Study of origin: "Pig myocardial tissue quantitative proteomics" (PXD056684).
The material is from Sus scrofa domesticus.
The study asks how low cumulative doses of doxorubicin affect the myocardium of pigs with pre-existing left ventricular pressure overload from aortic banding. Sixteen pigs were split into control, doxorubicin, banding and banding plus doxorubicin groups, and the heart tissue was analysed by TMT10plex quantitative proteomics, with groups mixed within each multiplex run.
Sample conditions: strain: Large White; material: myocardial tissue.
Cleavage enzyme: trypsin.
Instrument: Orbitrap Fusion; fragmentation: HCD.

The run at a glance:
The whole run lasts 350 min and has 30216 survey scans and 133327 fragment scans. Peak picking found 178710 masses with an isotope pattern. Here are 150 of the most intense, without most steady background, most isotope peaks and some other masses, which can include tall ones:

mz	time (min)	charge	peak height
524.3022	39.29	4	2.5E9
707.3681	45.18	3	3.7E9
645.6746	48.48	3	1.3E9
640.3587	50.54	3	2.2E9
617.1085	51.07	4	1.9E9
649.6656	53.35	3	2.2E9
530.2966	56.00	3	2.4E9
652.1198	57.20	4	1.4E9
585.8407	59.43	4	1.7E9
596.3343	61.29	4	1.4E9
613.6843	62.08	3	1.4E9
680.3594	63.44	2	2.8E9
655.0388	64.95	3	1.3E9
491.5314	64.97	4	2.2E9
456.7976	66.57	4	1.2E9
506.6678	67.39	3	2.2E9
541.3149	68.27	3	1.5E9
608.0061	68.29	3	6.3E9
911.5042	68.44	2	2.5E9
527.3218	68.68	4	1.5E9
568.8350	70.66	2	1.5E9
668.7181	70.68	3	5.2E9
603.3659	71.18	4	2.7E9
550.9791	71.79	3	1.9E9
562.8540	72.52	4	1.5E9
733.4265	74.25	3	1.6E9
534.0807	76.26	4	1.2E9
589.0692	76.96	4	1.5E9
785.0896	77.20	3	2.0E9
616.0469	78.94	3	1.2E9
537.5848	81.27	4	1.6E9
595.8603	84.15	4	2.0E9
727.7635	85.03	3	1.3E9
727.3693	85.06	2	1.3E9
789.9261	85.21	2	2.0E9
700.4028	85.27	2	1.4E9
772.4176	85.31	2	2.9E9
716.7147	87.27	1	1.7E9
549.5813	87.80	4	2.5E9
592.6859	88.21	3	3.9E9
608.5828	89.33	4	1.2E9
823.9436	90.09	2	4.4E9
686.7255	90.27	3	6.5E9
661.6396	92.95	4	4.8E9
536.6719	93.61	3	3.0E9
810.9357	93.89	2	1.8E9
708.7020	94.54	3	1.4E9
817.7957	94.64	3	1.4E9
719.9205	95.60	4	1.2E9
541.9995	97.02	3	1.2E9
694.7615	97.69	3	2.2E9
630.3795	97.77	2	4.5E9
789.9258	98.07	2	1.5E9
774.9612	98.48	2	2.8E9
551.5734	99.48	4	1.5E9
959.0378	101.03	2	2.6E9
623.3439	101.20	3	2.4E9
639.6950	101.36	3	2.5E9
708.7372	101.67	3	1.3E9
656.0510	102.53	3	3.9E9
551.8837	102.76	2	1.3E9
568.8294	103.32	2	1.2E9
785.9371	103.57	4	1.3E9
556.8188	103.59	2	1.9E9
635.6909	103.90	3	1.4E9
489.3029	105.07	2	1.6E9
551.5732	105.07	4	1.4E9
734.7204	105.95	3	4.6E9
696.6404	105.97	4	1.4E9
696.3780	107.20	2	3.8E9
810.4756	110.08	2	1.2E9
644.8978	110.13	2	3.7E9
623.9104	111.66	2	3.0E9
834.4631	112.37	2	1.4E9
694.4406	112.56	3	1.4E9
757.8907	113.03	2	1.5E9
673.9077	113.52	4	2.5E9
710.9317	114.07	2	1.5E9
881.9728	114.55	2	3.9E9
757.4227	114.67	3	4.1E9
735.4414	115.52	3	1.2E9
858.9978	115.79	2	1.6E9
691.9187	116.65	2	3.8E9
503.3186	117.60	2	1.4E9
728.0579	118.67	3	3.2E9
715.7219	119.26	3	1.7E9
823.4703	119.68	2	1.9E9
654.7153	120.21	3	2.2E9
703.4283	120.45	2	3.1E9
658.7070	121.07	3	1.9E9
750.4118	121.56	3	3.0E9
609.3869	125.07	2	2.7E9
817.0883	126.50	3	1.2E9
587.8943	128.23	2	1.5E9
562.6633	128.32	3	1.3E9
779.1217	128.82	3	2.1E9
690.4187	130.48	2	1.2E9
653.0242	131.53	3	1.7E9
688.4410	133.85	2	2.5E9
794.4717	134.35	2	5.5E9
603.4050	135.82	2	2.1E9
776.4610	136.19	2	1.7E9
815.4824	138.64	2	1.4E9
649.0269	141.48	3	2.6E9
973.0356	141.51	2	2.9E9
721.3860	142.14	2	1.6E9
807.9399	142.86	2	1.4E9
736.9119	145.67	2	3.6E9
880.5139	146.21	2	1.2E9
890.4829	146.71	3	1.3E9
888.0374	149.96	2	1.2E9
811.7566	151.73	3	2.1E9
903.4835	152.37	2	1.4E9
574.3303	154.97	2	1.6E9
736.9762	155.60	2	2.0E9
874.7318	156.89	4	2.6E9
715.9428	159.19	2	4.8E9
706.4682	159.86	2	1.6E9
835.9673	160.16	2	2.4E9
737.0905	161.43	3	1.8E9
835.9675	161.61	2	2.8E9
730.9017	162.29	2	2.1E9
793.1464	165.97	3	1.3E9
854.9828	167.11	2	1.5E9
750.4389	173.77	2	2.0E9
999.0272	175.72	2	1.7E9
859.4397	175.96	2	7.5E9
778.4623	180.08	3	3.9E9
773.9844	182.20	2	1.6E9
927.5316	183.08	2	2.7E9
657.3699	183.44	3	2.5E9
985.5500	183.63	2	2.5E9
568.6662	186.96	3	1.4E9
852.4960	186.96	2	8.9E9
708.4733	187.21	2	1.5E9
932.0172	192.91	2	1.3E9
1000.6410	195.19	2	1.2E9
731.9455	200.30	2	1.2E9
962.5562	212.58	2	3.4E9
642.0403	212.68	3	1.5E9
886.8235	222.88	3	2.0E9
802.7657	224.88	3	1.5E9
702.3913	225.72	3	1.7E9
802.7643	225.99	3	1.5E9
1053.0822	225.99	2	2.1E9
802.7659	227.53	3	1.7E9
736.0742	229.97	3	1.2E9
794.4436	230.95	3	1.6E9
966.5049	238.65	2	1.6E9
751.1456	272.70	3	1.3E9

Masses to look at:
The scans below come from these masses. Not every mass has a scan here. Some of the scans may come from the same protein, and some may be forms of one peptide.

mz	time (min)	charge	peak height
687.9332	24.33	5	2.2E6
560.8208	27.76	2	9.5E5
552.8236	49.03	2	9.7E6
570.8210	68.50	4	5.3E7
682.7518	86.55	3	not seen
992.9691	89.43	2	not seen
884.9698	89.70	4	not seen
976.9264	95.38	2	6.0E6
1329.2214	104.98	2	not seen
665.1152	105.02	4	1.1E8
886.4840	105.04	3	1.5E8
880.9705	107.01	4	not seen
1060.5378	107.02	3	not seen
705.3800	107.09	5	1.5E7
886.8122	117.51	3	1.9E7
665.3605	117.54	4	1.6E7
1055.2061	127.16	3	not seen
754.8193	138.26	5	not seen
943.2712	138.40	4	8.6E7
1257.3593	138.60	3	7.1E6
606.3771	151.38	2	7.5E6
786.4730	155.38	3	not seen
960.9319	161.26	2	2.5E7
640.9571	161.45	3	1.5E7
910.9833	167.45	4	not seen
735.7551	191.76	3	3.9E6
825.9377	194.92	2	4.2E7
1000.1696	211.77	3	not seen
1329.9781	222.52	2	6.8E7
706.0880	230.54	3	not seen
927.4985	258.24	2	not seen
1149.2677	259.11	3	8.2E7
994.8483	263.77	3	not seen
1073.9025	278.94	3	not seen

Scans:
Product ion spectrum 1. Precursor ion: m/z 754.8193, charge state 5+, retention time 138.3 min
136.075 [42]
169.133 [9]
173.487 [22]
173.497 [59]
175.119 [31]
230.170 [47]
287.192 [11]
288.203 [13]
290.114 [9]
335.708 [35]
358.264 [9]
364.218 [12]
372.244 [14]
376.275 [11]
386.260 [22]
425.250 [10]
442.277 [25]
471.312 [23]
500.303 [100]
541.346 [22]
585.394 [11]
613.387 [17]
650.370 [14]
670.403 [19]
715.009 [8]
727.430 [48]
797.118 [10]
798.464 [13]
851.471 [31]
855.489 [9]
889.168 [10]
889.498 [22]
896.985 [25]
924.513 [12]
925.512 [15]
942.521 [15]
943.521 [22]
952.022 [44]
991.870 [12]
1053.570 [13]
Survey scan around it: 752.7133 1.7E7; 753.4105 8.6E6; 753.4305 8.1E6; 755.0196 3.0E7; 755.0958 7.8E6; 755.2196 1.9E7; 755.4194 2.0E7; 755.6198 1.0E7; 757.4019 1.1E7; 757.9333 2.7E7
Fragment ions:
y1 +R: 175.119
y4 +PVA: 442.277
y5 +V: 541.346
y18++: 952.022
y20+++ +EK[+229.1629]: 797.118
y21+++ +Y: 851.471
y22+++ +I: 889.168
y23+++ +Y: 943.521
b1 +[+229.1629]-G: 287.192
b2 +V: 386.260
b3 +N: 500.303
b4 +I: 613.387
b5 +G: 670.403
b6 +G: 727.430
b7 +A: 798.464
b8 +G: 855.489
b9 +S: 942.521
y4-NH3: 425.250
b9-H2O: 924.513
b17-NH3++: 1053.570
a2: 358.264
a4: 585.394
int YEK[+229.1629]: 650.370
immonium Y: 136.075
intact tag: 230.170
y22+++ isotope: 889.498
Interpretation: [+229.1629]-GVNIGGAGSYIYEK[+229.1629]PSAERPQVTGPIEVPVAR
Posterior probability: 99%
From: Cysteine rich protein 2 (CRIP2, A0A8D1EN00)

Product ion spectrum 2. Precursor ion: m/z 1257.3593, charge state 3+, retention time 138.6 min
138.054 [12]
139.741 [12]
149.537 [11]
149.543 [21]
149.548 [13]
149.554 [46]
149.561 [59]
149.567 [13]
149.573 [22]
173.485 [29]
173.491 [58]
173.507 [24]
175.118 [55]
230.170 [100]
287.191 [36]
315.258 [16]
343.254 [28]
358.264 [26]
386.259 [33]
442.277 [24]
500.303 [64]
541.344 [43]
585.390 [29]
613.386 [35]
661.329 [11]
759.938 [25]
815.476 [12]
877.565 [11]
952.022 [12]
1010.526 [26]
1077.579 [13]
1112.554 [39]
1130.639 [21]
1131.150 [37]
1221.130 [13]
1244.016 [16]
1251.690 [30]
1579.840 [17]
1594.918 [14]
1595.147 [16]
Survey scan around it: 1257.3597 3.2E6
The same neutral mass as scan 1, at another charge and at about the same time. Recurring here: scan 1's b1, b2, b3, b4, y1, y4, y5 and y18++.
Fragment ions:
y1 +R: 175.118
y4 +PVA: 442.277
y5 +V: 541.344
y14++: 759.938
y18++: 952.022
b1 +[+229.1629]-G: 287.191
b2 +V: 386.259
b3 +N: 500.303
b4 +I: 613.386
a2: 358.264
a4: 585.390
precursor-NH3+++: 1251.690
intact tag: 230.170
Interpretation: [+229.1629]-GVNIGGAGSYIYEK[+229.1629]PSAERPQVTGPIEVPVAR
Posterior probability: 90%
From: Cysteine rich protein 2 (CRIP2, A0A8D1EN00)

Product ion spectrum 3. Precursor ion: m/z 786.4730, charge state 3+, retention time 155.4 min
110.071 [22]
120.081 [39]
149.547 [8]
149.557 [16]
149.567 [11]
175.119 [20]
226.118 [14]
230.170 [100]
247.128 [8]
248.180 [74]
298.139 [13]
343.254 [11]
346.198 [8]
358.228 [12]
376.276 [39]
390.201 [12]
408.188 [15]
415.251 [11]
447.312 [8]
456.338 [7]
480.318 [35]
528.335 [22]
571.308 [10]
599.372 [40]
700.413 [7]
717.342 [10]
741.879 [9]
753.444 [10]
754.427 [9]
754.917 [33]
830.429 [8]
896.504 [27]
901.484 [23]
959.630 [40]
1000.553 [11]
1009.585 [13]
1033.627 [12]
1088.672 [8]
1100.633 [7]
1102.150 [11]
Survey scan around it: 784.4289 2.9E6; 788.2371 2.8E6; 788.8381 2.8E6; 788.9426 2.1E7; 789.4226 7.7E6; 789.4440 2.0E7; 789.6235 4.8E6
Fragment ions:
y1 +K[+229.1629]: 376.276
y4 +PEK[+229.1629]: 959.630
y4++: 480.318
y5 +E: 1088.672
b1 +[+229.1629]-Q: 358.228
b2 +G: 415.251
b3 +L: 528.335
b4 +A: 599.372
b7 +PAE: 896.504
b8 +L: 1009.585
int PAE: 298.139
int ELF: 390.201
immonium F: 120.081
intact tag: 230.170
Interpretation: [+229.1629]-QGLAPAELFLEPEK[+229.1629]K[+229.1629]
Posterior probability: 99%
From: Cardiomyopathy-associated protein 5 (CMYA5, A0A8D0USL1)

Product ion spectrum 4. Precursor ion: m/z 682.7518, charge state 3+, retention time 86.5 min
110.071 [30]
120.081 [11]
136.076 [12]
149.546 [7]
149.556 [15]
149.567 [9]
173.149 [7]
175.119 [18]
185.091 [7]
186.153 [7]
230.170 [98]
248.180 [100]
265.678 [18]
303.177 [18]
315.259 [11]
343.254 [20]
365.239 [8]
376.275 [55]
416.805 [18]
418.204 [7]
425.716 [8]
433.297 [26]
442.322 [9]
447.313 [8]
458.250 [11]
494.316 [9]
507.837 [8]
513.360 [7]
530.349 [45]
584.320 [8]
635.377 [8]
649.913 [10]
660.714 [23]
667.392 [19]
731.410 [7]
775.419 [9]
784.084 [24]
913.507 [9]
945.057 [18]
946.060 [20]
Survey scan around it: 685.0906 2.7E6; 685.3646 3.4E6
Fragment ions:
y1 +K[+229.1629]: 376.275
y3++ +K[+229.1629]V: 416.805
b1 +[+229.1629]-L: 343.254
b2 +V: 442.322
b3 +A: 513.360
a1: 315.259
intact tag: 230.170
Interpretation: [+229.1629]-LVAQSIEEDK[+229.1629]VK[+229.1629]
Posterior probability: 90%
From: Cardiomyopathy-associated protein 5 (CMYA5, A0A8D0USL1)

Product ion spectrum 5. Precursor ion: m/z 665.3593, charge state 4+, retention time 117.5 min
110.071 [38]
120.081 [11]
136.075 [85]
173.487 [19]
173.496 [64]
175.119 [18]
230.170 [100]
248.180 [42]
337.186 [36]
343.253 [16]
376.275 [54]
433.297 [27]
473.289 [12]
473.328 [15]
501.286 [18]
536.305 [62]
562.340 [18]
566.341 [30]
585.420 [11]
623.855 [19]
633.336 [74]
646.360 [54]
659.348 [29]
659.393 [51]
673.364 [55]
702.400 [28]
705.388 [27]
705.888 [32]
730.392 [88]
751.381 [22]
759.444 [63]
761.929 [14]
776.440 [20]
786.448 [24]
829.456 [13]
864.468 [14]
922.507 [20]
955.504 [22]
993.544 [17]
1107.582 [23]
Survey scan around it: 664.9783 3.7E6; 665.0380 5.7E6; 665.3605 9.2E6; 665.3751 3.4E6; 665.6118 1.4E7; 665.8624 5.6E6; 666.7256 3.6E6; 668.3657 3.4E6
Fragment ions:
y1 +K[+229.1629]: 376.275
y2 +G: 433.297
y3 +E: 562.340
y4 +P: 659.393
y6++ +K[+229.1629]D: 566.341
y7++ +D: 623.855
y8++ +Y: 705.388
y9++ +I: 761.929
b3 +[+229.1629]-GVN[+0.9840]: 501.286
b6 +TGA: 730.392
b7 +V: 829.456
b9-H2O: 955.504
a3: 473.289
a6: 702.400
int YDK[+229.1629]D: 751.381
immonium Y: 136.075
intact tag: 230.170
y8++ isotope: 705.888
Interpretation: [+229.1629]-GVN[+0.9840]TGAVGSYIYDK[+229.1629]DPEGK[+229.1629]
Posterior probability: 95%
From: Cysteine rich protein 2 (CRIP2, A0A8D1EN00)

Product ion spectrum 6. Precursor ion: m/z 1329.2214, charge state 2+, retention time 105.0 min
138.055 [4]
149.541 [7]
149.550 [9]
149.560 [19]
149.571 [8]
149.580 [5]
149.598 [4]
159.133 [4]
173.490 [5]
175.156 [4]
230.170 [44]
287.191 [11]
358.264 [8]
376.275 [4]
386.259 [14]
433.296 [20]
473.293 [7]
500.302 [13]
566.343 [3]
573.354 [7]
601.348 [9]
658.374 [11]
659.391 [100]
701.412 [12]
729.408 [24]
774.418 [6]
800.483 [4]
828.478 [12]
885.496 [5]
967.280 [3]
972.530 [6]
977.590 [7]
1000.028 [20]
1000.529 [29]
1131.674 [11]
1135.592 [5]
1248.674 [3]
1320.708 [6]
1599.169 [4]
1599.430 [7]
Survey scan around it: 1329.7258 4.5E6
Compared with scan 5, the neutral mass is about 0.98 Da lighter. Recurring here: that scan's y1, y2 and y4. Shifted by that mass: scan 5's b3 to 500.302, b6 to 729.408, b7 to 828.478.
Fragment ions:
y1 +K[+229.1629]: 376.275
y2 +G: 433.296
y4 +PE: 659.391
y5 +D: 774.418
y6 +K[+229.1629]: 1131.674
y14++: 1000.529
b1 +[+229.1629]-G: 287.191
b2 +V: 386.259
b3 +N: 500.302
b4 +T: 601.348
b5 +G: 658.374
b6 +A: 729.408
b7 +V: 828.478
b8 +G: 885.496
b9 +S: 972.530
b10 +Y: 1135.592
b11 +I: 1248.674
b15++: 1000.028
a2: 358.264
a4: 573.354
a6: 701.412
a7: 800.483
precursor-NH3++: 1320.708
int DK[+229.1629]: 473.293
intact tag: 230.170
Interpretation: [+229.1629]-GVNTGAVGSYIYDK[+229.1629]DPEGK[+229.1629]
Posterior probability: 99%
From: Cysteine rich protein 2 (CRIP2, A0A8D1EN00)

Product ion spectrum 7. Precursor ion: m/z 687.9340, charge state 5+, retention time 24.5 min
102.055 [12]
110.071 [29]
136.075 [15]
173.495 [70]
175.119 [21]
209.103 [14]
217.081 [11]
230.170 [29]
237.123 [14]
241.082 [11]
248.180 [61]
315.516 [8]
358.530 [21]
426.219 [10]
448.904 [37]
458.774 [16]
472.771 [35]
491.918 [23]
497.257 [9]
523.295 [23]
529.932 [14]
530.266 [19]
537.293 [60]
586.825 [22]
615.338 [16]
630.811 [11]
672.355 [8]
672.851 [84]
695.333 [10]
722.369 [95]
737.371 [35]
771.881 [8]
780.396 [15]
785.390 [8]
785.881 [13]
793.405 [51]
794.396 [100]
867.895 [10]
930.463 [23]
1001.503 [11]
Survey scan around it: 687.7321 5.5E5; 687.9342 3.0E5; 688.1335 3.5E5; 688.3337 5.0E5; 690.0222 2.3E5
Fragment ions: no assignments
Interpretation: no reliable match

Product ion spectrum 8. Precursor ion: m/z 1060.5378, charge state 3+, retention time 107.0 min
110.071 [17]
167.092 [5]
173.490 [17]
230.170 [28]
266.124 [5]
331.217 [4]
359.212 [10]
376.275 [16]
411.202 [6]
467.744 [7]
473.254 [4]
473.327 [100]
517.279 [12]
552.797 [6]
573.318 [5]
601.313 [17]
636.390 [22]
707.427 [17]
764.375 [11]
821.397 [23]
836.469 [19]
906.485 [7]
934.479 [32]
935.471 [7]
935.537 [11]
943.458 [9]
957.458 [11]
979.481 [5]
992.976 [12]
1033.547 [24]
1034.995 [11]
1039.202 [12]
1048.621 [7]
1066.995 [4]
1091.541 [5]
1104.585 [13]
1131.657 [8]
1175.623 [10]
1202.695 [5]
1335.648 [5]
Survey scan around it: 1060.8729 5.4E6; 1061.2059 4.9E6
Fragment ions:
y1 +K[+229.1629]: 376.275
y2 +P: 473.327
y3 +Y: 636.390
y4 +A: 707.427
y5 +E: 836.469
y6 +V: 935.537
y7 +I: 1048.621
b1 +[+229.1629]-E: 359.212
b3 +GG: 473.254
b4 +Q: 601.313
b5 +Y: 764.375
b6 +G: 821.397
b7 +L: 934.479
b8 +V: 1033.547
b9 +A: 1104.585
b10 +A: 1175.623
b11 +C[+57.0215]: 1335.648
b18++: 957.458
b19++ +A: 992.976
y8-CH4SO: 1131.657
y9-CH4SO: 1202.695
a1: 331.217
a4: 573.318
a7: 906.485
precursor-CH4SO+++: 1039.202
int GHA: 266.124
immonium H: 110.071
intact tag: 230.170
Interpretation: [+229.1629]-EGGQYGLVAAC[+57.0215]AAGGQGHAM[+15.9949]IVEAYPK[+229.1629]
Posterior probability: 99%
From: Trifunctional enzyme subunit beta, mitochondrial (HADHB, A0A8D1Q0S6)

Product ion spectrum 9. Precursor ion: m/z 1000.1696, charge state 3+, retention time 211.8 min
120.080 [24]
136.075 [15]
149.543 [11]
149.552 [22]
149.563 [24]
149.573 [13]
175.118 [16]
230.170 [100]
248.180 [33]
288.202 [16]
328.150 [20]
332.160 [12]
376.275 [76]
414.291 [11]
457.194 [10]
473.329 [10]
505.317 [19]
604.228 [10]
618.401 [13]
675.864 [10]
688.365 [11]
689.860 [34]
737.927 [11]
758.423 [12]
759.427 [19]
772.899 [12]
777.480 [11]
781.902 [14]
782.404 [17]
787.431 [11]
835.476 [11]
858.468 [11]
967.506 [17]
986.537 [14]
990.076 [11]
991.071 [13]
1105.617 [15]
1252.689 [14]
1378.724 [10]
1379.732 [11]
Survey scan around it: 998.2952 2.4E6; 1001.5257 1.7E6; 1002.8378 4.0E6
Fragment ions:
y1 +K[+229.1629]: 376.275
b4: 688.365
b5 +V: 787.431
b6 +A: 858.468
b7 +Q: 986.537
intact tag: 230.170
Interpretation: [+229.1629]-AC[+57.0215]VQVAQDC[+57.0215]GTDALDLWTLM[+15.9949]QK[+229.1629] picked at isotope +1
Posterior probability: 55%
Other contenders: [+229.1629]-AC[+57.0215]VQVAQDC[+57.0215]GTDALDLWTLM[+15.9949]Q[+0.9840]K[+229.1629] (confidence 5%)
Either deamidation, or the instrument picked a heavier isotope.
From: Isoamyl acetate-hydrolyzing esterase 1 homolog (IAH1, A0A4X1UDS8), if the peptide is right

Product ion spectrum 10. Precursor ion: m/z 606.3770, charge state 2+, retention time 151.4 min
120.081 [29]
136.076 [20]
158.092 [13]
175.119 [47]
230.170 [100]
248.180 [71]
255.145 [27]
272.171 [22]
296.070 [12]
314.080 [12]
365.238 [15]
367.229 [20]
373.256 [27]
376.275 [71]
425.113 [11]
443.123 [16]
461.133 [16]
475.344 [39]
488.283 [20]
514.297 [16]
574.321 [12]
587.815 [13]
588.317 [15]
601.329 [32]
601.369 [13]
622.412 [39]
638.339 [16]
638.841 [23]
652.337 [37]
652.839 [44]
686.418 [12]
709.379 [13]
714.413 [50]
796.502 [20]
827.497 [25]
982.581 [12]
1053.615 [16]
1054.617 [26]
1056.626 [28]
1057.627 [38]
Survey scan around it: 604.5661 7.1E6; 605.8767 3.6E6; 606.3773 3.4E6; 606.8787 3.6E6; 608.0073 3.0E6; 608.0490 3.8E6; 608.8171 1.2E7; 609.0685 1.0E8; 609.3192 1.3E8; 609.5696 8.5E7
Fragment ions:
y1 +R: 175.119
y2 +P: 272.171
y7: 796.502
b3 +[+229.1629]-WAN: 601.329
b4 +I: 714.413
b5 +I: 827.497
y1-NH3: 158.092
y2-NH3: 255.145
a4: 686.418
intact tag: 230.170
Interpretation: [+229.1629]-WANIILPR
Posterior probability: 99%
From: Isoamyl acetate-hydrolyzing esterase 1 homolog (IAH1, A0A4X1UDS8)

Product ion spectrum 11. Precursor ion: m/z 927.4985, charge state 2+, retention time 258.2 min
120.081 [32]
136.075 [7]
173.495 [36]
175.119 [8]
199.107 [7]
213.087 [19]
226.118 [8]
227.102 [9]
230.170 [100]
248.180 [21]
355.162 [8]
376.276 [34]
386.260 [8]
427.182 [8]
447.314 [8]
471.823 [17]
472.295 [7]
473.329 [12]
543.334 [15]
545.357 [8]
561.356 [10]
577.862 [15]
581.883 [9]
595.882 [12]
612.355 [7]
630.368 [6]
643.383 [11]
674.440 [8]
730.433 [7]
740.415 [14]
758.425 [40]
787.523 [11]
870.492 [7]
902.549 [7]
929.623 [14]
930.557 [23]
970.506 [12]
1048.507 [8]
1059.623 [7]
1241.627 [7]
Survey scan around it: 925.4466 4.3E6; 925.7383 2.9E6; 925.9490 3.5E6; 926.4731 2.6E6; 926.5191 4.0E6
Fragment ions: no assignments
Interpretation: no reliable match

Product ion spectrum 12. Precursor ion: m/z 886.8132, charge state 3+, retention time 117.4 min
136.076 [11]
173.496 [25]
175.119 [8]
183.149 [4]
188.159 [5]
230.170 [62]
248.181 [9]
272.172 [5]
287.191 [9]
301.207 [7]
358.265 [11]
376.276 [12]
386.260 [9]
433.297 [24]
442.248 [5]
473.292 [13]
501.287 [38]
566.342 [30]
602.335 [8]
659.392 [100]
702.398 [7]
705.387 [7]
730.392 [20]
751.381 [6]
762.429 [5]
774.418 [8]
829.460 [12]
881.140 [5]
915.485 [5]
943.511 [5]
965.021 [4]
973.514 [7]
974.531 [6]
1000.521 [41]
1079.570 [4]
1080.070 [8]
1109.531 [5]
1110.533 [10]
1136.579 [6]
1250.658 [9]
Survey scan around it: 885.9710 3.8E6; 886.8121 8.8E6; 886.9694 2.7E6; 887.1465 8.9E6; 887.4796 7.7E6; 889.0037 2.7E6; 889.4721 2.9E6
Same neutral mass as scan 5, in a different charge state and at about the same time. Shared peaks include scan 5's b3, b6, b7, y1, y2, y4, y6++ and y8++.
Fragment ions:
y1 +K[+229.1629]: 376.276
y2 +G: 433.297
y4 +PE: 659.392
y5 +D: 774.418
y6++ +K[+229.1629]: 566.342
y8++ +YD: 705.387
y12++: 915.485
y13++ +V: 965.021
y16++ +TGA: 1079.570
b1 +[+229.1629]-G: 287.191
b2 +V: 386.260
b3 +N[+0.9840]: 501.287
b4 +T: 602.335
b6 +GA: 730.392
b7 +V: 829.460
b9 +GS: 973.514
b10 +Y: 1136.579
b15++: 1000.521
a2: 358.265
a3: 473.292
a6: 702.398
precursor-NH3+++: 881.140
int YDK[+229.1629]D: 751.381
immonium Y: 136.076
intact tag: 230.170
y16++ isotope: 1080.070
Interpretation: [+229.1629]-GVN[+0.9840]TGAVGSYIYDK[+229.1629]DPEGK[+229.1629]
Posterior probability: 99%
From: Cysteine rich protein 2 (CRIP2, A0A8D1EN00)

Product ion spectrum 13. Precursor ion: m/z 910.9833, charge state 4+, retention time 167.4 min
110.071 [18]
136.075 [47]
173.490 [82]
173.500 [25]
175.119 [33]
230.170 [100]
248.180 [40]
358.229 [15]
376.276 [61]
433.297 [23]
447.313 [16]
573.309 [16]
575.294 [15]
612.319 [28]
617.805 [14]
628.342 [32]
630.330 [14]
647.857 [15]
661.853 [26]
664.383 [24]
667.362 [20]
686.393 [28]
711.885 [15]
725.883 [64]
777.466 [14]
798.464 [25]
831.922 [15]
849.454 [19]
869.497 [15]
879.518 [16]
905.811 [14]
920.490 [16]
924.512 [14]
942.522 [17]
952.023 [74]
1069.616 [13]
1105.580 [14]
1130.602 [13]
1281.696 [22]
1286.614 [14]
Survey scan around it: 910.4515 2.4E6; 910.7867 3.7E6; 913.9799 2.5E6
Fragment ions:
y1 +R: 175.119
y18++: 952.023
y20++ +EK[+100.0160]: 1130.602
b7: 798.464
b9 +GS: 942.522
b10 +Y: 1105.580
b9-H2O: 924.512
immonium Y: 136.075
intact tag: 230.170
Interpretation: [+229.1629]-GVNIGGAGSYIYEK[+100.0160]PSAERPQVTGPIEVPVAR
Posterior probability: 40%
From: Cysteine rich protein 2 (CRIP2, A0A8D1EN00), if the peptide is right

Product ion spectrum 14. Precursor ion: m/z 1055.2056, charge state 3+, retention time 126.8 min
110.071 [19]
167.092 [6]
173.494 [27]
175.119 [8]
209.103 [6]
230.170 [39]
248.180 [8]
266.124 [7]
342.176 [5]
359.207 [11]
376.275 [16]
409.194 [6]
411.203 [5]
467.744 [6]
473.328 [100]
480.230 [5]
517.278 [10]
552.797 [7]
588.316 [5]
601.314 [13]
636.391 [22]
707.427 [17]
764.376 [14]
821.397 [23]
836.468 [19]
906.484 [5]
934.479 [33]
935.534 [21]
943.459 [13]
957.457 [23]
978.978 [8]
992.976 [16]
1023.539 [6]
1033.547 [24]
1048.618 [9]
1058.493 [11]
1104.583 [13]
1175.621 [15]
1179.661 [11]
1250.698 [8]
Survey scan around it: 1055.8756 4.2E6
Compared with scan 8, the neutral mass is about 16.00 Da lighter. Recurring here: scan 8's b19++, y1, y2, y3, y4, y5, y6 and y7.
Fragment ions:
y1 +K[+229.1629]: 376.275
y2 +P: 473.328
y3 +Y: 636.391
y4 +A: 707.427
y5 +E: 836.468
y6 +V: 935.534
y7 +I: 1048.618
y8 +M: 1179.661
y9 +A: 1250.698
b4: 601.314
b5 +Y: 764.376
b6 +G: 821.397
b7 +L: 934.479
b8 +V: 1033.547
b9 +A: 1104.583
b10 +A: 1175.621
b18++: 957.457
b19++ +A: 992.976
b20++ +M: 1058.493
a7: 906.484
int HA: 209.103
int GHA: 266.124
immonium H: 110.071
intact tag: 230.170
Interpretation: [+229.1629]-EGGQYGLVAAC[+57.0215]AAGGQGHAMIVEAYPK[+229.1629]
Posterior probability: 99%
From: Trifunctional enzyme subunit beta, mitochondrial (HADHB, A0A8D1Q0S6)

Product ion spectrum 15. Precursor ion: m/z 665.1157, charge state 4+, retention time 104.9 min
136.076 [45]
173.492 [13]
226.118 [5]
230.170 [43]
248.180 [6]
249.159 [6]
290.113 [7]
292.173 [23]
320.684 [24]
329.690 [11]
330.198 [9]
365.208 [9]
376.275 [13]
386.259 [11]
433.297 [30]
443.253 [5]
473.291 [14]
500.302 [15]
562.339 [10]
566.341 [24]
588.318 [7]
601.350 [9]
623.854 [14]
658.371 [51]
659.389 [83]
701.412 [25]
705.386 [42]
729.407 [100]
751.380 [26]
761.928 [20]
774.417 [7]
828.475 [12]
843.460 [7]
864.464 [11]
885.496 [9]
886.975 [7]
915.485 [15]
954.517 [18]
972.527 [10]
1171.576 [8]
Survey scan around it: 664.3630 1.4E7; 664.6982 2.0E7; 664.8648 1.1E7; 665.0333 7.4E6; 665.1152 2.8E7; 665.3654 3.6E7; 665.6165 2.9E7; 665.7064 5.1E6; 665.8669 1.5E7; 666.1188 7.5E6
Same neutral mass as scan 6, in a different charge state and at about the same time. The peaks in common include that scan's b6, b7, b8, b9, y1, y2, y4 and y5.
Fragment ions:
y1 +K[+229.1629]: 376.275
y2 +G: 433.297
y3 +E: 562.339
y4 +P: 659.389
y4++: 330.198
y5 +D: 774.417
y6++ +K[+229.1629]: 566.341
y7++ +D: 623.854
y8++ +Y: 705.386
y9++ +I: 761.928
y10++ +Y: 843.460
y11++ +S: 886.975
y12++ +G: 915.485
b2 +[+229.1629]-GV: 386.259
b3 +N: 500.302
b4 +T: 601.350
b5 +G: 658.371
b6 +A: 729.407
b7 +V: 828.475
b8 +G: 885.496
b9 +S: 972.527
b9-H2O: 954.517
a6: 701.412
int DK[+229.1629]: 473.291
int DK[+229.1629]D: 588.318
int YDK[+229.1629]D: 751.380
immonium Y: 136.076
intact tag: 230.170
Interpretation: [+229.1629]-GVNTGAVGSYIYDK[+229.1629]DPEGK[+229.1629]
Posterior probability: 99%
From: Cysteine rich protein 2 (CRIP2, A0A8D1EN00)

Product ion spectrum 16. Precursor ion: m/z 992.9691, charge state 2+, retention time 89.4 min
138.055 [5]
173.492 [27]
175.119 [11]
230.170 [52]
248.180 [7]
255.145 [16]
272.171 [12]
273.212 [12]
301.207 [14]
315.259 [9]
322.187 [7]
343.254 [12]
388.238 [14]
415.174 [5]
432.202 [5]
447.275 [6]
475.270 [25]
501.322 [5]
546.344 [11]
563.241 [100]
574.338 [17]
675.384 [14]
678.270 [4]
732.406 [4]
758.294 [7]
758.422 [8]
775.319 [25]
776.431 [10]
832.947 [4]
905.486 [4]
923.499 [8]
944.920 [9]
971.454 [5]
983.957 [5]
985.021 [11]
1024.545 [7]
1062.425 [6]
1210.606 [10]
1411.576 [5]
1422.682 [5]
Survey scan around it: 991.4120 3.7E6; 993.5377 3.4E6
Fragment ions:
y1 +R: 175.119
y2 +P: 272.171
y3 +C[+57.0215]: 432.202
y4 +M: 563.241
y5 +N[+0.9840]: 678.270
y6 +P: 775.319
y9 +TGE: 1062.425
b1 +[+229.1629]-A: 301.207
b2 +S: 388.238
b3 +S: 475.270
b4 +V: 574.338
b5 +T: 675.384
b6 +T: 776.431
b7 +F: 923.499
b8 +T: 1024.545
b10 +GE: 1210.606
b12 +PN[+0.9840]: 1422.682
y2-NH3: 255.145
y3-NH3: 415.174
y6-NH3: 758.294
b6-H2O: 758.422
b7-H2O: 905.486
a1: 273.212
a3: 447.275
a4: 546.344
precursor-H2O++: 983.957
intact tag: 230.170
Interpretation: [+229.1629]-ASSVTTFTGEPN[+0.9840]MC[+57.0215]PR
Posterior probability: 99%
From: Cysteine rich protein 2 (CRIP2, A0A8D1EN00)

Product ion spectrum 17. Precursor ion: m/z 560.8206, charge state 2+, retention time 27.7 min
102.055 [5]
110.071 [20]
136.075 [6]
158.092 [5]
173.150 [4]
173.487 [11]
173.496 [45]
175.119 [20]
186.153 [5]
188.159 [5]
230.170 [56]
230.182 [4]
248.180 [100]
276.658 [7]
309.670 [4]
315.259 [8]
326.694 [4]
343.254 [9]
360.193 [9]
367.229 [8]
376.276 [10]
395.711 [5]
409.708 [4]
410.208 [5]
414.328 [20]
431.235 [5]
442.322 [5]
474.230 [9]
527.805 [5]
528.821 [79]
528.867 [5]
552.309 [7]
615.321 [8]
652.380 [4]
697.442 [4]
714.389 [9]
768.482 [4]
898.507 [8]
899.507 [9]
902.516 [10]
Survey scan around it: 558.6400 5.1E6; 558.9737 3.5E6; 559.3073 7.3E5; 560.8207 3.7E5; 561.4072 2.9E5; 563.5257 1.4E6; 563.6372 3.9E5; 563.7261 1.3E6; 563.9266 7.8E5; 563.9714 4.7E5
Fragment ions:
y1 +R: 175.119
y4 +AAN: 431.235
b1 +[+229.1629]-L: 343.254
b2 +V: 442.322
y1-NH3: 158.092
y6-CH4SO: 615.321
y7-CH4SO: 714.389
b5-CH4SO: 697.442
b6-CH4SO: 768.482
a1: 315.259
a2: 414.328
precursor-CH4SO++: 528.821
precursor-NH3++: 552.309
intact tag: 230.170
Interpretation: [+229.1629]-LVM[+15.9949]TAANR
Posterior probability: 99%
From: Trifunctional enzyme subunit beta, mitochondrial (HADHB, A0A8D1Q0S6)

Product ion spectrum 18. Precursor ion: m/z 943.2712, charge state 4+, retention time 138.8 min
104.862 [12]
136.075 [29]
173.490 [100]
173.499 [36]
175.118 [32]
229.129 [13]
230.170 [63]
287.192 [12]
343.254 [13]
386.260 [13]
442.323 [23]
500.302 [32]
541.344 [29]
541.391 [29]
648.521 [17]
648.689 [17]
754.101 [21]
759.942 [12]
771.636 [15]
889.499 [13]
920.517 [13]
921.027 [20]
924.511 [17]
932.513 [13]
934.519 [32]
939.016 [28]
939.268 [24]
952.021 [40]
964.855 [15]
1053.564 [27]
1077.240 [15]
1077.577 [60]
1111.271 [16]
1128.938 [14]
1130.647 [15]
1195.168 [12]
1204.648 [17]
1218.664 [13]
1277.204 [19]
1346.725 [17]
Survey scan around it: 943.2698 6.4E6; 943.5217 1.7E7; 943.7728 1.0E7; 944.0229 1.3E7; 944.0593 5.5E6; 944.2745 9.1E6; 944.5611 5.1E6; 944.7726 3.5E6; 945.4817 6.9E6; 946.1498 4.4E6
Same neutral mass as scan 2, in a different charge state and at about the same time. Shared peaks include scan 2's b1, b2, b3, y1, y5, y14++ and y18++.
Fragment ions:
y1 +R: 175.118
y5: 541.344
y14++: 759.942
y18++: 952.021
y19++ +K[+229.1629]: 1130.647
y19+++: 754.101
y20++ +E: 1195.168
y30+++: 1128.938
b1 +[+229.1629]-G: 287.192
b2 +V: 386.260
b3 +N: 500.302
b11: 1218.664
b14++ +YEK[+229.1629]: 934.519
b19++: 1204.648
b27+++: 1077.240
y2-NH3: 229.129
y9-NH3: 920.517
b9-H2O: 924.511
b17-NH3++: 1053.564
precursor-NH3++++: 939.016
immonium Y: 136.075
intact tag: 230.170
precursor-NH3++++ isotope: 939.268
Interpretation: [+229.1629]-GVNIGGAGSYIYEK[+229.1629]PSAERPQVTGPIEVPVAR
Posterior probability: 90%
From: Cysteine rich protein 2 (CRIP2, A0A8D1EN00)

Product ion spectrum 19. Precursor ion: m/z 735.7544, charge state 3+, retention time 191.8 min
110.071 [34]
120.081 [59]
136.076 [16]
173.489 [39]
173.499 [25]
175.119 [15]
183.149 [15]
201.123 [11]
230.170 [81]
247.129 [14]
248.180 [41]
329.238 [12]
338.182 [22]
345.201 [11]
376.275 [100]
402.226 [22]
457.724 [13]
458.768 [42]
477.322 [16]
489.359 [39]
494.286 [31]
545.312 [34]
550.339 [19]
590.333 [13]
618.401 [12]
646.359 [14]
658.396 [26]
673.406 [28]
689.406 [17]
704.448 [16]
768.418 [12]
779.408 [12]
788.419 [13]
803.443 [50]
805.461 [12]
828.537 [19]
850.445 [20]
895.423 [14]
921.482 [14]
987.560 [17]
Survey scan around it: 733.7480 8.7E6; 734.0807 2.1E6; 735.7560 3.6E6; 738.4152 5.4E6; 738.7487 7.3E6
Fragment ions:
y1 +K[+229.1629]: 376.275
y3 +SS: 550.339
y5 +ND: 779.408
y6 +A: 850.445
y7 +A: 921.482
b4: 590.333
b5 +V: 689.406
b6 +N: 803.443
b8 +LA: 987.560
intact tag: 230.170
Interpretation: [+229.1629]-STTAVNLALALAANDSSK[+229.1629]
Posterior probability: 99%
From: Iron-sulfur cluster transfer protein NUBPL (NUBPL, A0A8D0SDA9)

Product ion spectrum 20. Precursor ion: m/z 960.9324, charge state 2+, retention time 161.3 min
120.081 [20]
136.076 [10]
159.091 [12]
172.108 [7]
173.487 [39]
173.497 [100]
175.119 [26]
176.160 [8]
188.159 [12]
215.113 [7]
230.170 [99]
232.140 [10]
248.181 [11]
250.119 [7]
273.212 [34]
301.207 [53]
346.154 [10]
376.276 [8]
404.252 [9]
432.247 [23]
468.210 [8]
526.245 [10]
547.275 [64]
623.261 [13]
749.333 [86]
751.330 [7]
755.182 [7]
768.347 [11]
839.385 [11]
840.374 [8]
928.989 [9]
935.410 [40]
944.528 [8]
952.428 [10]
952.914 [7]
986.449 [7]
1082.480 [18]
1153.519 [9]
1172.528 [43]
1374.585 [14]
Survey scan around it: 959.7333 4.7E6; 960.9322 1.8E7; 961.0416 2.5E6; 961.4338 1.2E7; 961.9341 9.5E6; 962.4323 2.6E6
Fragment ions:
y1 +R: 175.119
y2 +G: 232.140
y4 +YM: 526.245
y6 +QN: 768.347
y7 +A: 839.385
y8 +F: 986.449
y9 +W: 1172.528
y11 +SD: 1374.585
b1 +[+229.1629]-A: 301.207
b2 +M: 432.247
b3 +D: 547.275
b5 +SD: 749.333
b6 +W: 935.410
b7 +F: 1082.480
b8 +A: 1153.519
y2-NH3: 215.113
y3-NH3: 346.154
y5-NH3: 623.261
a1: 273.212
a2: 404.252
precursor-NH3++: 952.428
immonium F: 120.081
immonium Y: 136.076
immonium W: 159.091
intact tag: 230.170
Interpretation: [+229.1629]-AMDSDWFAQNYMGR
Posterior probability: 99%
From: Trifunctional enzyme subunit beta, mitochondrial (HADHB, A0A8D1Q0S6)

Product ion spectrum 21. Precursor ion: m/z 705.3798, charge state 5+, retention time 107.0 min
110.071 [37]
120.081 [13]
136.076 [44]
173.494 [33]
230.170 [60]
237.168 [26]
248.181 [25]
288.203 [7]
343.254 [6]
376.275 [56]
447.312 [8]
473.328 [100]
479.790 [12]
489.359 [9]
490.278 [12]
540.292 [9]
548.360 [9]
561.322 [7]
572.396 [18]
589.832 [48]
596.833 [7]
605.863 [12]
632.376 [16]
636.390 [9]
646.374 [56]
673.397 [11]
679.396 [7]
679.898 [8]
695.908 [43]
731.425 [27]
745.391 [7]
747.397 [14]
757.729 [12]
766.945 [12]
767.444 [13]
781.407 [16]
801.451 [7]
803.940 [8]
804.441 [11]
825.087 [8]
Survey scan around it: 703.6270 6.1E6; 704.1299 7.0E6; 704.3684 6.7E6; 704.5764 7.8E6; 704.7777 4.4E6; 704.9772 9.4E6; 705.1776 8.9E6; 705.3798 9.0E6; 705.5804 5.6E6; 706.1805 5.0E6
Fragment ions:
y1 +K[+229.1629]: 376.275
y2 +P: 473.328
y2++: 237.168
y3 +Y: 636.390
b5++: 479.790
b6++ +Y: 561.322
b7++ +G: 589.832
b8++ +L: 646.374
b9++ +V: 695.908
b10++ +A: 731.425
b11++ +A: 766.945
b19+++: 757.729
b20+++ +A: 781.407
b21+++ +M: 825.087
immonium H: 110.071
immonium Y: 136.076
intact tag: 230.170
b11++ isotope: 767.444
Interpretation: [+229.1629]-K[+229.1629]EGGQYGLVAAC[+57.0215]AAGGQGHAMIVEAYPK[+229.1629] picked at isotope +2
Posterior probability: 90%
From: Trifunctional enzyme subunit beta, mitochondrial (HADHB, A0A8D1Q0S6)

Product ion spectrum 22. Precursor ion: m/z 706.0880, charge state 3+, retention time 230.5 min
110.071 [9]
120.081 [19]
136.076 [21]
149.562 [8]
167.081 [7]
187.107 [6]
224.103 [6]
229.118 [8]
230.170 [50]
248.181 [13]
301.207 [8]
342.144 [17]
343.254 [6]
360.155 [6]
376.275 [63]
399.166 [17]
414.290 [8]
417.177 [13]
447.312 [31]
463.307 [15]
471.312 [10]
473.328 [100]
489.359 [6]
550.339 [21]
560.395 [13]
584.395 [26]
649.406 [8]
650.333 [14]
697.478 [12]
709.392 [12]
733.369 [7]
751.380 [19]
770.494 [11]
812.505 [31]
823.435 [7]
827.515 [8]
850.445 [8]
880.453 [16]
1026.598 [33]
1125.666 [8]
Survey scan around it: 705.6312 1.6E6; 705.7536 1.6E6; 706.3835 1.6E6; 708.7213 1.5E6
Fragment ions:
y1 +K[+229.1629]: 376.275
y2 +P: 473.328
y5 +PSI: 770.494
y6 +G: 827.515
b1 +[+229.1629]-A: 301.207
b2 +I: 414.290
b3 +G: 471.312
b4 +L: 584.395
b5 +L: 697.478
b6 +D: 812.505
b8 +VD: 1026.598
b9 +V: 1125.666
int LD: 229.118
immonium Y: 136.076
intact tag: 230.170
Interpretation: [+229.1629]-AIGLLDVDVYGPSIPK[+229.1629] picked at isotope +1
Posterior probability: 99%
From: Iron-sulfur cluster transfer protein NUBPL (NUBPL, A0A8D0SDA9)

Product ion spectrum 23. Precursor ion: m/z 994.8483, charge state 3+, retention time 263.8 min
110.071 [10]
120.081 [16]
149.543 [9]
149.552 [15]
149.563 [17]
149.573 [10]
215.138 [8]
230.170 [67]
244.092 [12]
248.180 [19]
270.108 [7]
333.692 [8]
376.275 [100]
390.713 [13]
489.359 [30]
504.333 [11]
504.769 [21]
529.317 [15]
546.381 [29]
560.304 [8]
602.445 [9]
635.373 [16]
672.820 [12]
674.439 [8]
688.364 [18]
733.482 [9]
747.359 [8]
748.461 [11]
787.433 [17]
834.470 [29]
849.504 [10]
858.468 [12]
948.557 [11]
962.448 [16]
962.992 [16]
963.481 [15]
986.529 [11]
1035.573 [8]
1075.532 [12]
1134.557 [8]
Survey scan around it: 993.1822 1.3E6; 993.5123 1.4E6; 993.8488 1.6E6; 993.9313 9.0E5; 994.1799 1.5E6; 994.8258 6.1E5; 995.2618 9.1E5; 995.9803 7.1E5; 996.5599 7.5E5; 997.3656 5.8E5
Fragment ions:
y1 +K[+229.1629]: 376.275
y2 +Q: 504.333
y3 +M: 635.373
y4 +L: 748.461
y5 +T: 849.504
b3 +[+229.1629]-AC[+57.0215]V: 560.304
b4 +Q: 688.364
b5 +V: 787.433
b6 +A: 858.468
b7 +Q: 986.529
intact tag: 230.170
Interpretation: [+229.1629]-AC[+57.0215]VQVAQDC[+57.0215]GTDALDLWTLMQK[+229.1629] picked at isotope +1
Posterior probability: 90%
From: Isoamyl acetate-hydrolyzing esterase 1 homolog (IAH1, A0A4X1UDS8)

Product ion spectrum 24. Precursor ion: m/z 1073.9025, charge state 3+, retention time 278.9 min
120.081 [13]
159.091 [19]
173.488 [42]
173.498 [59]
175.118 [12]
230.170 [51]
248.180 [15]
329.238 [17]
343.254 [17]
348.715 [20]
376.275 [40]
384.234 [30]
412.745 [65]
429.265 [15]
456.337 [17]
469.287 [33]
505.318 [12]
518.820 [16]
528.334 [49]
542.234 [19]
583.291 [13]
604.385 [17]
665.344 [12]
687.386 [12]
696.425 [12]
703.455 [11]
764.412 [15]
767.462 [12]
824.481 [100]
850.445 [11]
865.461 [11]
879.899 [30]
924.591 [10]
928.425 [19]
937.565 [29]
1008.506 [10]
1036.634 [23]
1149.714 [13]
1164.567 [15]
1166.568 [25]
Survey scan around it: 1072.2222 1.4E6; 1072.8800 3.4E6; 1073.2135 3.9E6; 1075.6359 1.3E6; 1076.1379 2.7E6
Fragment ions:
y1 +R: 175.118
y14++: 879.899
y15++ +P: 928.425
b3 +[+229.1629]-AAG: 429.265
b4 +V: 528.334
b6 +PA: 696.425
b7 +A: 767.462
b8 +G: 824.481
b9 +L: 937.565
b10 +V: 1036.634
b11 +L: 1149.714
immonium W: 159.091
intact tag: 230.170
Interpretation: [+229.1629]-AAGVPAAGLVLITPPPLC[+57.0215]EAAWEQEC[+57.0215]LR picked at isotope +1
Posterior probability: 90%
From: Isoamyl acetate-hydrolyzing esterase 1 homolog (IAH1, A0A4X1UDS8)

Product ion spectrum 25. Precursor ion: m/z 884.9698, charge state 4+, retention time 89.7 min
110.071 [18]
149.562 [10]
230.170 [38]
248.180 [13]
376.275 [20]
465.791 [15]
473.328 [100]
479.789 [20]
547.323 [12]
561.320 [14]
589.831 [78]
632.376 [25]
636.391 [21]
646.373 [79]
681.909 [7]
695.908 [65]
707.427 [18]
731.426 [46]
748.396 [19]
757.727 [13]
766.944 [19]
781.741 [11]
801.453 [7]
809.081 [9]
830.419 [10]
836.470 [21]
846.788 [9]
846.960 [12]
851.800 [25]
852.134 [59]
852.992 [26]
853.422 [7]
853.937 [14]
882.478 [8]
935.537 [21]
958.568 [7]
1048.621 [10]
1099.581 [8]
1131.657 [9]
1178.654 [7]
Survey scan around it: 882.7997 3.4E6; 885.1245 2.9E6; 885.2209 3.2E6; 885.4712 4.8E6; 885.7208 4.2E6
Compared with scan 8, the neutral mass is about 357.26 Da heavier. Shared peaks include that scan's y1, y2, y3, y4, y5, y6 and y7. Shifted by that mass: scan 8's b4 to 958.568 (b5 here), b6 to 1178.654 (b7 here).
Fragment ions:
y1 +K[+229.1629]: 376.275
y2 +P: 473.328
y3 +Y: 636.391
y4 +A: 707.427
y5 +E: 836.470
y6 +V: 935.537
y7 +I: 1048.621
b5: 958.568
b5++: 479.789
b6++ +Y: 561.320
b7 +G: 1178.654
b7++: 589.831
b8++ +L: 646.373
b9++ +V: 695.908
b10++ +A: 731.426
b11++ +A: 766.944
b12++ +C[+57.0215]: 846.960
b13++ +A: 882.478
b19+++: 757.727
b21+++ +AM[+15.9949]: 830.419
y8-CH4SO: 1131.657
immonium H: 110.071
intact tag: 230.170
Interpretation: [+229.1629]-K[+229.1629]EGGQYGLVAAC[+57.0215]AAGGQGHAM[+15.9949]IVEAYPK[+229.1629]
Posterior probability: 99%
From: Trifunctional enzyme subunit beta, mitochondrial (HADHB, A0A8D1Q0S6)

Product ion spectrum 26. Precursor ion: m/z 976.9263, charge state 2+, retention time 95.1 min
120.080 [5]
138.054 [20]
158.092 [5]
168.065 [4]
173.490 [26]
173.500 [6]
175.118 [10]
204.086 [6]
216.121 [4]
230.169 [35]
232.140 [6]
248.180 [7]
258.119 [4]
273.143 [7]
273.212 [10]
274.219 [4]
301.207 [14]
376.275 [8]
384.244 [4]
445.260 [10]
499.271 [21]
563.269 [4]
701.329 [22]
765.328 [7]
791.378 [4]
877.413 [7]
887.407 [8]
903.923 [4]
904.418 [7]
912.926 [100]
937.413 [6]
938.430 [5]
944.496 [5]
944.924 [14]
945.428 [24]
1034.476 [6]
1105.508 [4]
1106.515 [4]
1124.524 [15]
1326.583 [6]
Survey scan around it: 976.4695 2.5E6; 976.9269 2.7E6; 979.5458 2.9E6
Compared with scan 20, this peptide measures about 31.99 Da heavier. Recurring here: that scan's b1, y1 and y2.
Fragment ions:
y1 +R: 175.118
y2 +G: 232.140
b1 +[+229.1629]-A: 301.207
b3 +M[+15.9949]D: 563.269
b5 +SD: 765.328
y1-NH3: 158.092
y7-CH4SO: 791.378
y9-CH4SO: 1124.524
y11-CH4SO: 1326.583
b2-CH4SO: 384.244
b3-CH4SO: 499.271
b5-CH4SO: 701.329
b6-CH4SO: 887.407
b7-CH4SO: 1034.476
b8-CH4SO: 1105.508
a1: 273.212
precursor-CH4SO++: 944.924
immonium F: 120.080
intact tag: 230.169
precursor-CH4SO++ isotope: 945.428
b8-CH4SO isotope: 1106.515
Interpretation: [+229.1629]-AM[+15.9949]DSDWFAQNYM[+15.9949]GR
Posterior probability: 90%
From: Trifunctional enzyme subunit beta, mitochondrial (HADHB, A0A8D1Q0S6)

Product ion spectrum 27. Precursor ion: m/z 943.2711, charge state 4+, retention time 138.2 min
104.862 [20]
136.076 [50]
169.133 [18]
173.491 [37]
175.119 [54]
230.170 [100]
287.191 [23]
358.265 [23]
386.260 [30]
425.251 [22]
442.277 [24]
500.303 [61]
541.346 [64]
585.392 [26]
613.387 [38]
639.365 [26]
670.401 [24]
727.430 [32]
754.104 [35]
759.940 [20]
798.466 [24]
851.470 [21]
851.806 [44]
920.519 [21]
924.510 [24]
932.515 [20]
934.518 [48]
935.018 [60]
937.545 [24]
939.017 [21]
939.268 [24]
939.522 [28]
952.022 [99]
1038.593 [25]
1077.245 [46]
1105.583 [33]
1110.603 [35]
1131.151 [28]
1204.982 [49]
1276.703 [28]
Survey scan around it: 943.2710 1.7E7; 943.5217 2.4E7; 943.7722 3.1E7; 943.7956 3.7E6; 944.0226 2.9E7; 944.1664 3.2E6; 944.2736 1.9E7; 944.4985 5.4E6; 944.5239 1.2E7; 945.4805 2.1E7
The same precursor as scan 18. Recurring here: scan 18's b3, b14++, b27+++, y1, y5, y14++, y18++ and y19+++.
Fragment ions:
y1 +R: 175.119
y4 +PVA: 442.277
y5 +V: 541.346
y9: 937.545
y10 +T: 1038.593
y14++: 759.940
y18++: 952.022
y19+++ +K[+229.1629]: 754.104
y21++ +YE: 1276.703
y21+++: 851.470
b1 +[+229.1629]-G: 287.191
b2 +V: 386.260
b3 +N: 500.303
b4 +I: 613.387
b5 +G: 670.401
b6 +G: 727.430
b7 +A: 798.466
b10 +GSY: 1105.583
b14++: 934.518
b27+++: 1077.245
y4-NH3: 425.251
y9-NH3: 920.519
b9-H2O: 924.510
a2: 358.265
a4: 585.392
precursor-NH3++++: 939.017
immonium Y: 136.076
intact tag: 230.170
y21+++ isotope: 851.806
b14++ isotope: 935.018
precursor-NH3++++ isotope: 939.268
precursor-NH3++++ 2nd isotope: 939.522
Interpretation: [+229.1629]-GVNIGGAGSYIYEK[+229.1629]PSAERPQVTGPIEVPVAR
Posterior probability: 99%
From: Cysteine rich protein 2 (CRIP2, A0A8D1EN00)

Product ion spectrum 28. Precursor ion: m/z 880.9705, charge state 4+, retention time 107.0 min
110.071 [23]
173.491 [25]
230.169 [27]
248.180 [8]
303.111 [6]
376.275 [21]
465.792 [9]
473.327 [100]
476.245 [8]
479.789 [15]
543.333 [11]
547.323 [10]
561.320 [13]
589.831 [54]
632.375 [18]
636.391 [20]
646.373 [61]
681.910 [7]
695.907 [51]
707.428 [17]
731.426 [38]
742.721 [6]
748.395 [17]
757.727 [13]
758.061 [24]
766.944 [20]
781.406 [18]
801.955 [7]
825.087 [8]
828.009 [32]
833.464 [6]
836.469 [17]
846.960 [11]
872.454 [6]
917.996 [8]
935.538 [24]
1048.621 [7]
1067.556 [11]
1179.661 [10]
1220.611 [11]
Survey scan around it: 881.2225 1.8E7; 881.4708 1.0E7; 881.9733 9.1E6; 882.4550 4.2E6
Relative to scan 25, this peptide measures about 16.00 Da lighter. The peaks in common include scan 25's b19+++, y1, y2, y3, y4, y5, y6 and y7. Moved by the same mass, divided by the ion's charge: scan 25's b21+++ to 825.087.
Fragment ions:
y1 +K[+229.1629]: 376.275
y2 +P: 473.327
y3 +Y: 636.391
y4 +A: 707.428
y5 +E: 836.469
y6 +V: 935.538
y7 +I: 1048.621
y8 +M: 1179.661
b5++: 479.789
b6++ +Y: 561.320
b7++ +G: 589.831
b8++ +L: 646.373
b9++ +V: 695.907
b10++ +A: 731.426
b11++ +A: 766.944
b12++ +C[+57.0215]: 846.960
b14++ +AA: 917.996
b18++: 1067.556
b19+++ +H: 757.727
b20+++ +A: 781.406
b21+++ +M: 825.087
int AAC[+57.0215]: 303.111
immonium H: 110.071
intact tag: 230.169
b19+++ isotope: 758.061
Interpretation: [+229.1629]-K[+229.1629]EGGQYGLVAAC[+57.0215]AAGGQGHAMIVEAYPK[+229.1629]
Posterior probability: 99%
From: Trifunctional enzyme subunit beta, mitochondrial (HADHB, A0A8D1Q0S6)

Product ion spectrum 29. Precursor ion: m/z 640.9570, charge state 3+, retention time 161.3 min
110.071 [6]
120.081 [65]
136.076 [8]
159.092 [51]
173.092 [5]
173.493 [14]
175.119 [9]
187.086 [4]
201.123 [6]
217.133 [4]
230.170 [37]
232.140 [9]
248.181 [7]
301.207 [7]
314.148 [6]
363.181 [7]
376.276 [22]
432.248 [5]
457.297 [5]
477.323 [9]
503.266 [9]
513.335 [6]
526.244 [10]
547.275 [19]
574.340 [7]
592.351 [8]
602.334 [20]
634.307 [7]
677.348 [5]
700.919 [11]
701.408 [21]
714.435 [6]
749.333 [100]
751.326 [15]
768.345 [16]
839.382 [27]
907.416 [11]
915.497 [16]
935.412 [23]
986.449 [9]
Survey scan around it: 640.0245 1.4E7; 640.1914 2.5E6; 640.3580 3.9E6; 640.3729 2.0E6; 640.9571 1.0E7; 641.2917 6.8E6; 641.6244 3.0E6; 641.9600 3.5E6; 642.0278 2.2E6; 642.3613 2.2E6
The same neutral mass as scan 20, in a different charge state and at about the same time. Shared peaks include that scan's b5, b6, y1, y2, y4, y6, y7 and y8.
Fragment ions:
y1 +R: 175.119
y2 +G: 232.140
y3 +M: 363.181
y4 +Y: 526.244
y6 +QN: 768.345
y7 +A: 839.382
y8 +F: 986.449
b1 +[+229.1629]-A: 301.207
b2 +M: 432.248
b3 +D: 547.275
b4 +S: 634.307
b5 +D: 749.333
b6 +W: 935.412
y6-NH3: 751.326
a6: 907.416
int AQN: 314.148
immonium F: 120.081
immonium Y: 136.076
immonium W: 159.092
intact tag: 230.170
Interpretation: [+229.1629]-AMDSDWFAQNYMGR
Posterior probability: 99%
From: Trifunctional enzyme subunit beta, mitochondrial (HADHB, A0A8D1Q0S6)

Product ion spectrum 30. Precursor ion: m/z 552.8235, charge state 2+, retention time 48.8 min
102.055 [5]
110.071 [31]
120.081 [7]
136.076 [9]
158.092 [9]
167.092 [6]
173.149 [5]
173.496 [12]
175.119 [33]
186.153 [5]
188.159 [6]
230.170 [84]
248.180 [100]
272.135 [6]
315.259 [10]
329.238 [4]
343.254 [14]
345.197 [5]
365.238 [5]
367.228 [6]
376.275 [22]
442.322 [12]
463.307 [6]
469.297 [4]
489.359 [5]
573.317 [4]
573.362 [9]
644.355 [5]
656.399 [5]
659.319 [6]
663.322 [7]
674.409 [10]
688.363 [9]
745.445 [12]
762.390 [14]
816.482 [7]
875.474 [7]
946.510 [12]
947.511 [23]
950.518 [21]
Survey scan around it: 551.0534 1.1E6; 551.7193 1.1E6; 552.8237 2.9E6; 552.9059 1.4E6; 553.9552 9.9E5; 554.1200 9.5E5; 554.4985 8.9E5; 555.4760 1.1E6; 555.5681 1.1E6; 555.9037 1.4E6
Compared with scan 17, the neutral mass is about 15.99 Da lighter. Recurring here: scan 17's b1, b2 and y1.
Fragment ions:
y1 +R: 175.119
y6: 663.322
y7 +V: 762.390
b1 +[+229.1629]-L: 343.254
b2 +V: 442.322
b3 +M: 573.362
b4 +T: 674.409
b5 +A: 745.445
b6 +A: 816.482
y1-NH3: 158.092
y2-NH3: 272.135
b4-H2O: 656.399
a1: 315.259
intact tag: 230.170
Interpretation: [+229.1629]-LVMTAANR
Posterior probability: 99%
From: Trifunctional enzyme subunit beta, mitochondrial (HADHB, A0A8D1Q0S6)

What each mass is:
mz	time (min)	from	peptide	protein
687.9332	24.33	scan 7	unknown	-
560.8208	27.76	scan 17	[+229.1629]-LVM[+15.9949]TAANR	HADHB
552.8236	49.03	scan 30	[+229.1629]-LVMTAANR	HADHB
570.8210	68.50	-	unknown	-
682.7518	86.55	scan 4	[+229.1629]-LVAQSIEEDK[+229.1629]VK[+229.1629]	CMYA5
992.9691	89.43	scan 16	[+229.1629]-ASSVTTFTGEPN[+0.9840]MC[+57.0215]PR	CRIP2
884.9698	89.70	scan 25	[+229.1629]-K[+229.1629]EGGQYGLVAAC[+57.0215]AAGGQGHAM[+15.9949]IVEAYPK[+229.1629]	HADHB
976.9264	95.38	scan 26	[+229.1629]-AM[+15.9949]DSDWFAQNYM[+15.9949]GR	HADHB
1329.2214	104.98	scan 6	[+229.1629]-GVNTGAVGSYIYDK[+229.1629]DPEGK[+229.1629]	CRIP2
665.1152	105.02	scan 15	[+229.1629]-GVNTGAVGSYIYDK[+229.1629]DPEGK[+229.1629]	CRIP2
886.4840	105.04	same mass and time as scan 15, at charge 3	[+229.1629]-GVNTGAVGSYIYDK[+229.1629]DPEGK[+229.1629]	CRIP2
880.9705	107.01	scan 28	[+229.1629]-K[+229.1629]EGGQYGLVAAC[+57.0215]AAGGQGHAMIVEAYPK[+229.1629]	HADHB
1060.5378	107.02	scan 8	[+229.1629]-EGGQYGLVAAC[+57.0215]AAGGQGHAM[+15.9949]IVEAYPK[+229.1629]	HADHB
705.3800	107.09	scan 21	[+229.1629]-K[+229.1629]EGGQYGLVAAC[+57.0215]AAGGQGHAMIVEAYPK[+229.1629] picked at isotope +2	HADHB
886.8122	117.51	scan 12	[+229.1629]-GVN[+0.9840]TGAVGSYIYDK[+229.1629]DPEGK[+229.1629]	CRIP2
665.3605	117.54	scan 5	[+229.1629]-GVN[+0.9840]TGAVGSYIYDK[+229.1629]DPEGK[+229.1629]	CRIP2
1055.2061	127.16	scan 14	[+229.1629]-EGGQYGLVAAC[+57.0215]AAGGQGHAMIVEAYPK[+229.1629]	HADHB
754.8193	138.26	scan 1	[+229.1629]-GVNIGGAGSYIYEK[+229.1629]PSAERPQVTGPIEVPVAR	CRIP2
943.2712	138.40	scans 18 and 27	[+229.1629]-GVNIGGAGSYIYEK[+229.1629]PSAERPQVTGPIEVPVAR	CRIP2
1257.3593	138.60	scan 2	[+229.1629]-GVNIGGAGSYIYEK[+229.1629]PSAERPQVTGPIEVPVAR	CRIP2
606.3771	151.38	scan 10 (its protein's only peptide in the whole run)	[+229.1629]-WANIILPR	IAH1 (rests on one peptide)
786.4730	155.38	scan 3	[+229.1629]-QGLAPAELFLEPEK[+229.1629]K[+229.1629]	CMYA5
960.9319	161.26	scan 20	[+229.1629]-AMDSDWFAQNYMGR	HADHB
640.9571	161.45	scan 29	[+229.1629]-AMDSDWFAQNYMGR	HADHB
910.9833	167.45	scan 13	[+229.1629]-GVNIGGAGSYIYEK[+100.0160]PSAERPQVTGPIEVPVAR (only a guess)	CRIP2, if the peptide is right
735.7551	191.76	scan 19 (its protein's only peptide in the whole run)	[+229.1629]-STTAVNLALALAANDSSK[+229.1629]	NUBPL (rests on one peptide)
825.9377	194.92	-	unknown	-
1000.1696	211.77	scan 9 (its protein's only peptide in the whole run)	[+229.1629]-AC[+57.0215]VQVAQDC[+57.0215]GTDALDLWTLM[+15.9949]QK[+229.1629] picked at isotope +1 (uncertain)	IAH1, if the peptide is right (rests on one peptide)
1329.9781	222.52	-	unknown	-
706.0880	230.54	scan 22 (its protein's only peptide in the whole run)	[+229.1629]-AIGLLDVDVYGPSIPK[+229.1629] picked at isotope +1	NUBPL (rests on one peptide)
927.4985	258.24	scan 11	unknown	-
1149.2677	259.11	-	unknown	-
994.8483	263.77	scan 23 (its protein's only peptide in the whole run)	[+229.1629]-AC[+57.0215]VQVAQDC[+57.0215]GTDALDLWTLMQK[+229.1629] picked at isotope +1	IAH1 (rests on one peptide)
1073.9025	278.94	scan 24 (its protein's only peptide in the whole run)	[+229.1629]-AAGVPAAGLVLITPPPLC[+57.0215]EAAWEQEC[+57.0215]LR picked at isotope +1	IAH1 (rests on one peptide)

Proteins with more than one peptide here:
- Scans 1, 2, 5, 6, 12, 15, 16, 18 and 27: 3 peptides of Cysteine rich protein 2 (CRIP2, A0A8D1EN00). These scans cover residues 114-145, 161-176 and 354-372 of its 375 residues. Scan 13 may belong here too.
- Scans 3 and 4: 2 peptides of Cardiomyopathy-associated protein 5 (CMYA5, A0A8D0USL1). These scans cover residues 331-342 and 2071-2085 of its 4431 residues.
- Scans 8, 14, 17, 20, 21, 25, 26, 28, 29 and 30: 4 peptides of Trifunctional enzyme subunit beta, mitochondrial (HADHB, A0A8D1Q0S6). These scans cover residues 376-389, 421-428 and 431-458 of its 458 residues.
- Scans 10, 23 and 24: 3 peptides of Isoamyl acetate-hydrolyzing esterase 1 homolog (IAH1, A0A4X1UDS8). These scans cover residues 67-74, 126-153 and 171-192 of its 255 residues. Scan 9 may belong here too.
- Scans 19 and 22: 2 peptides of Iron-sulfur cluster transfer protein NUBPL (NUBPL, A0A8D0SDA9). These scans cover residues 82-115 of its 331 residues.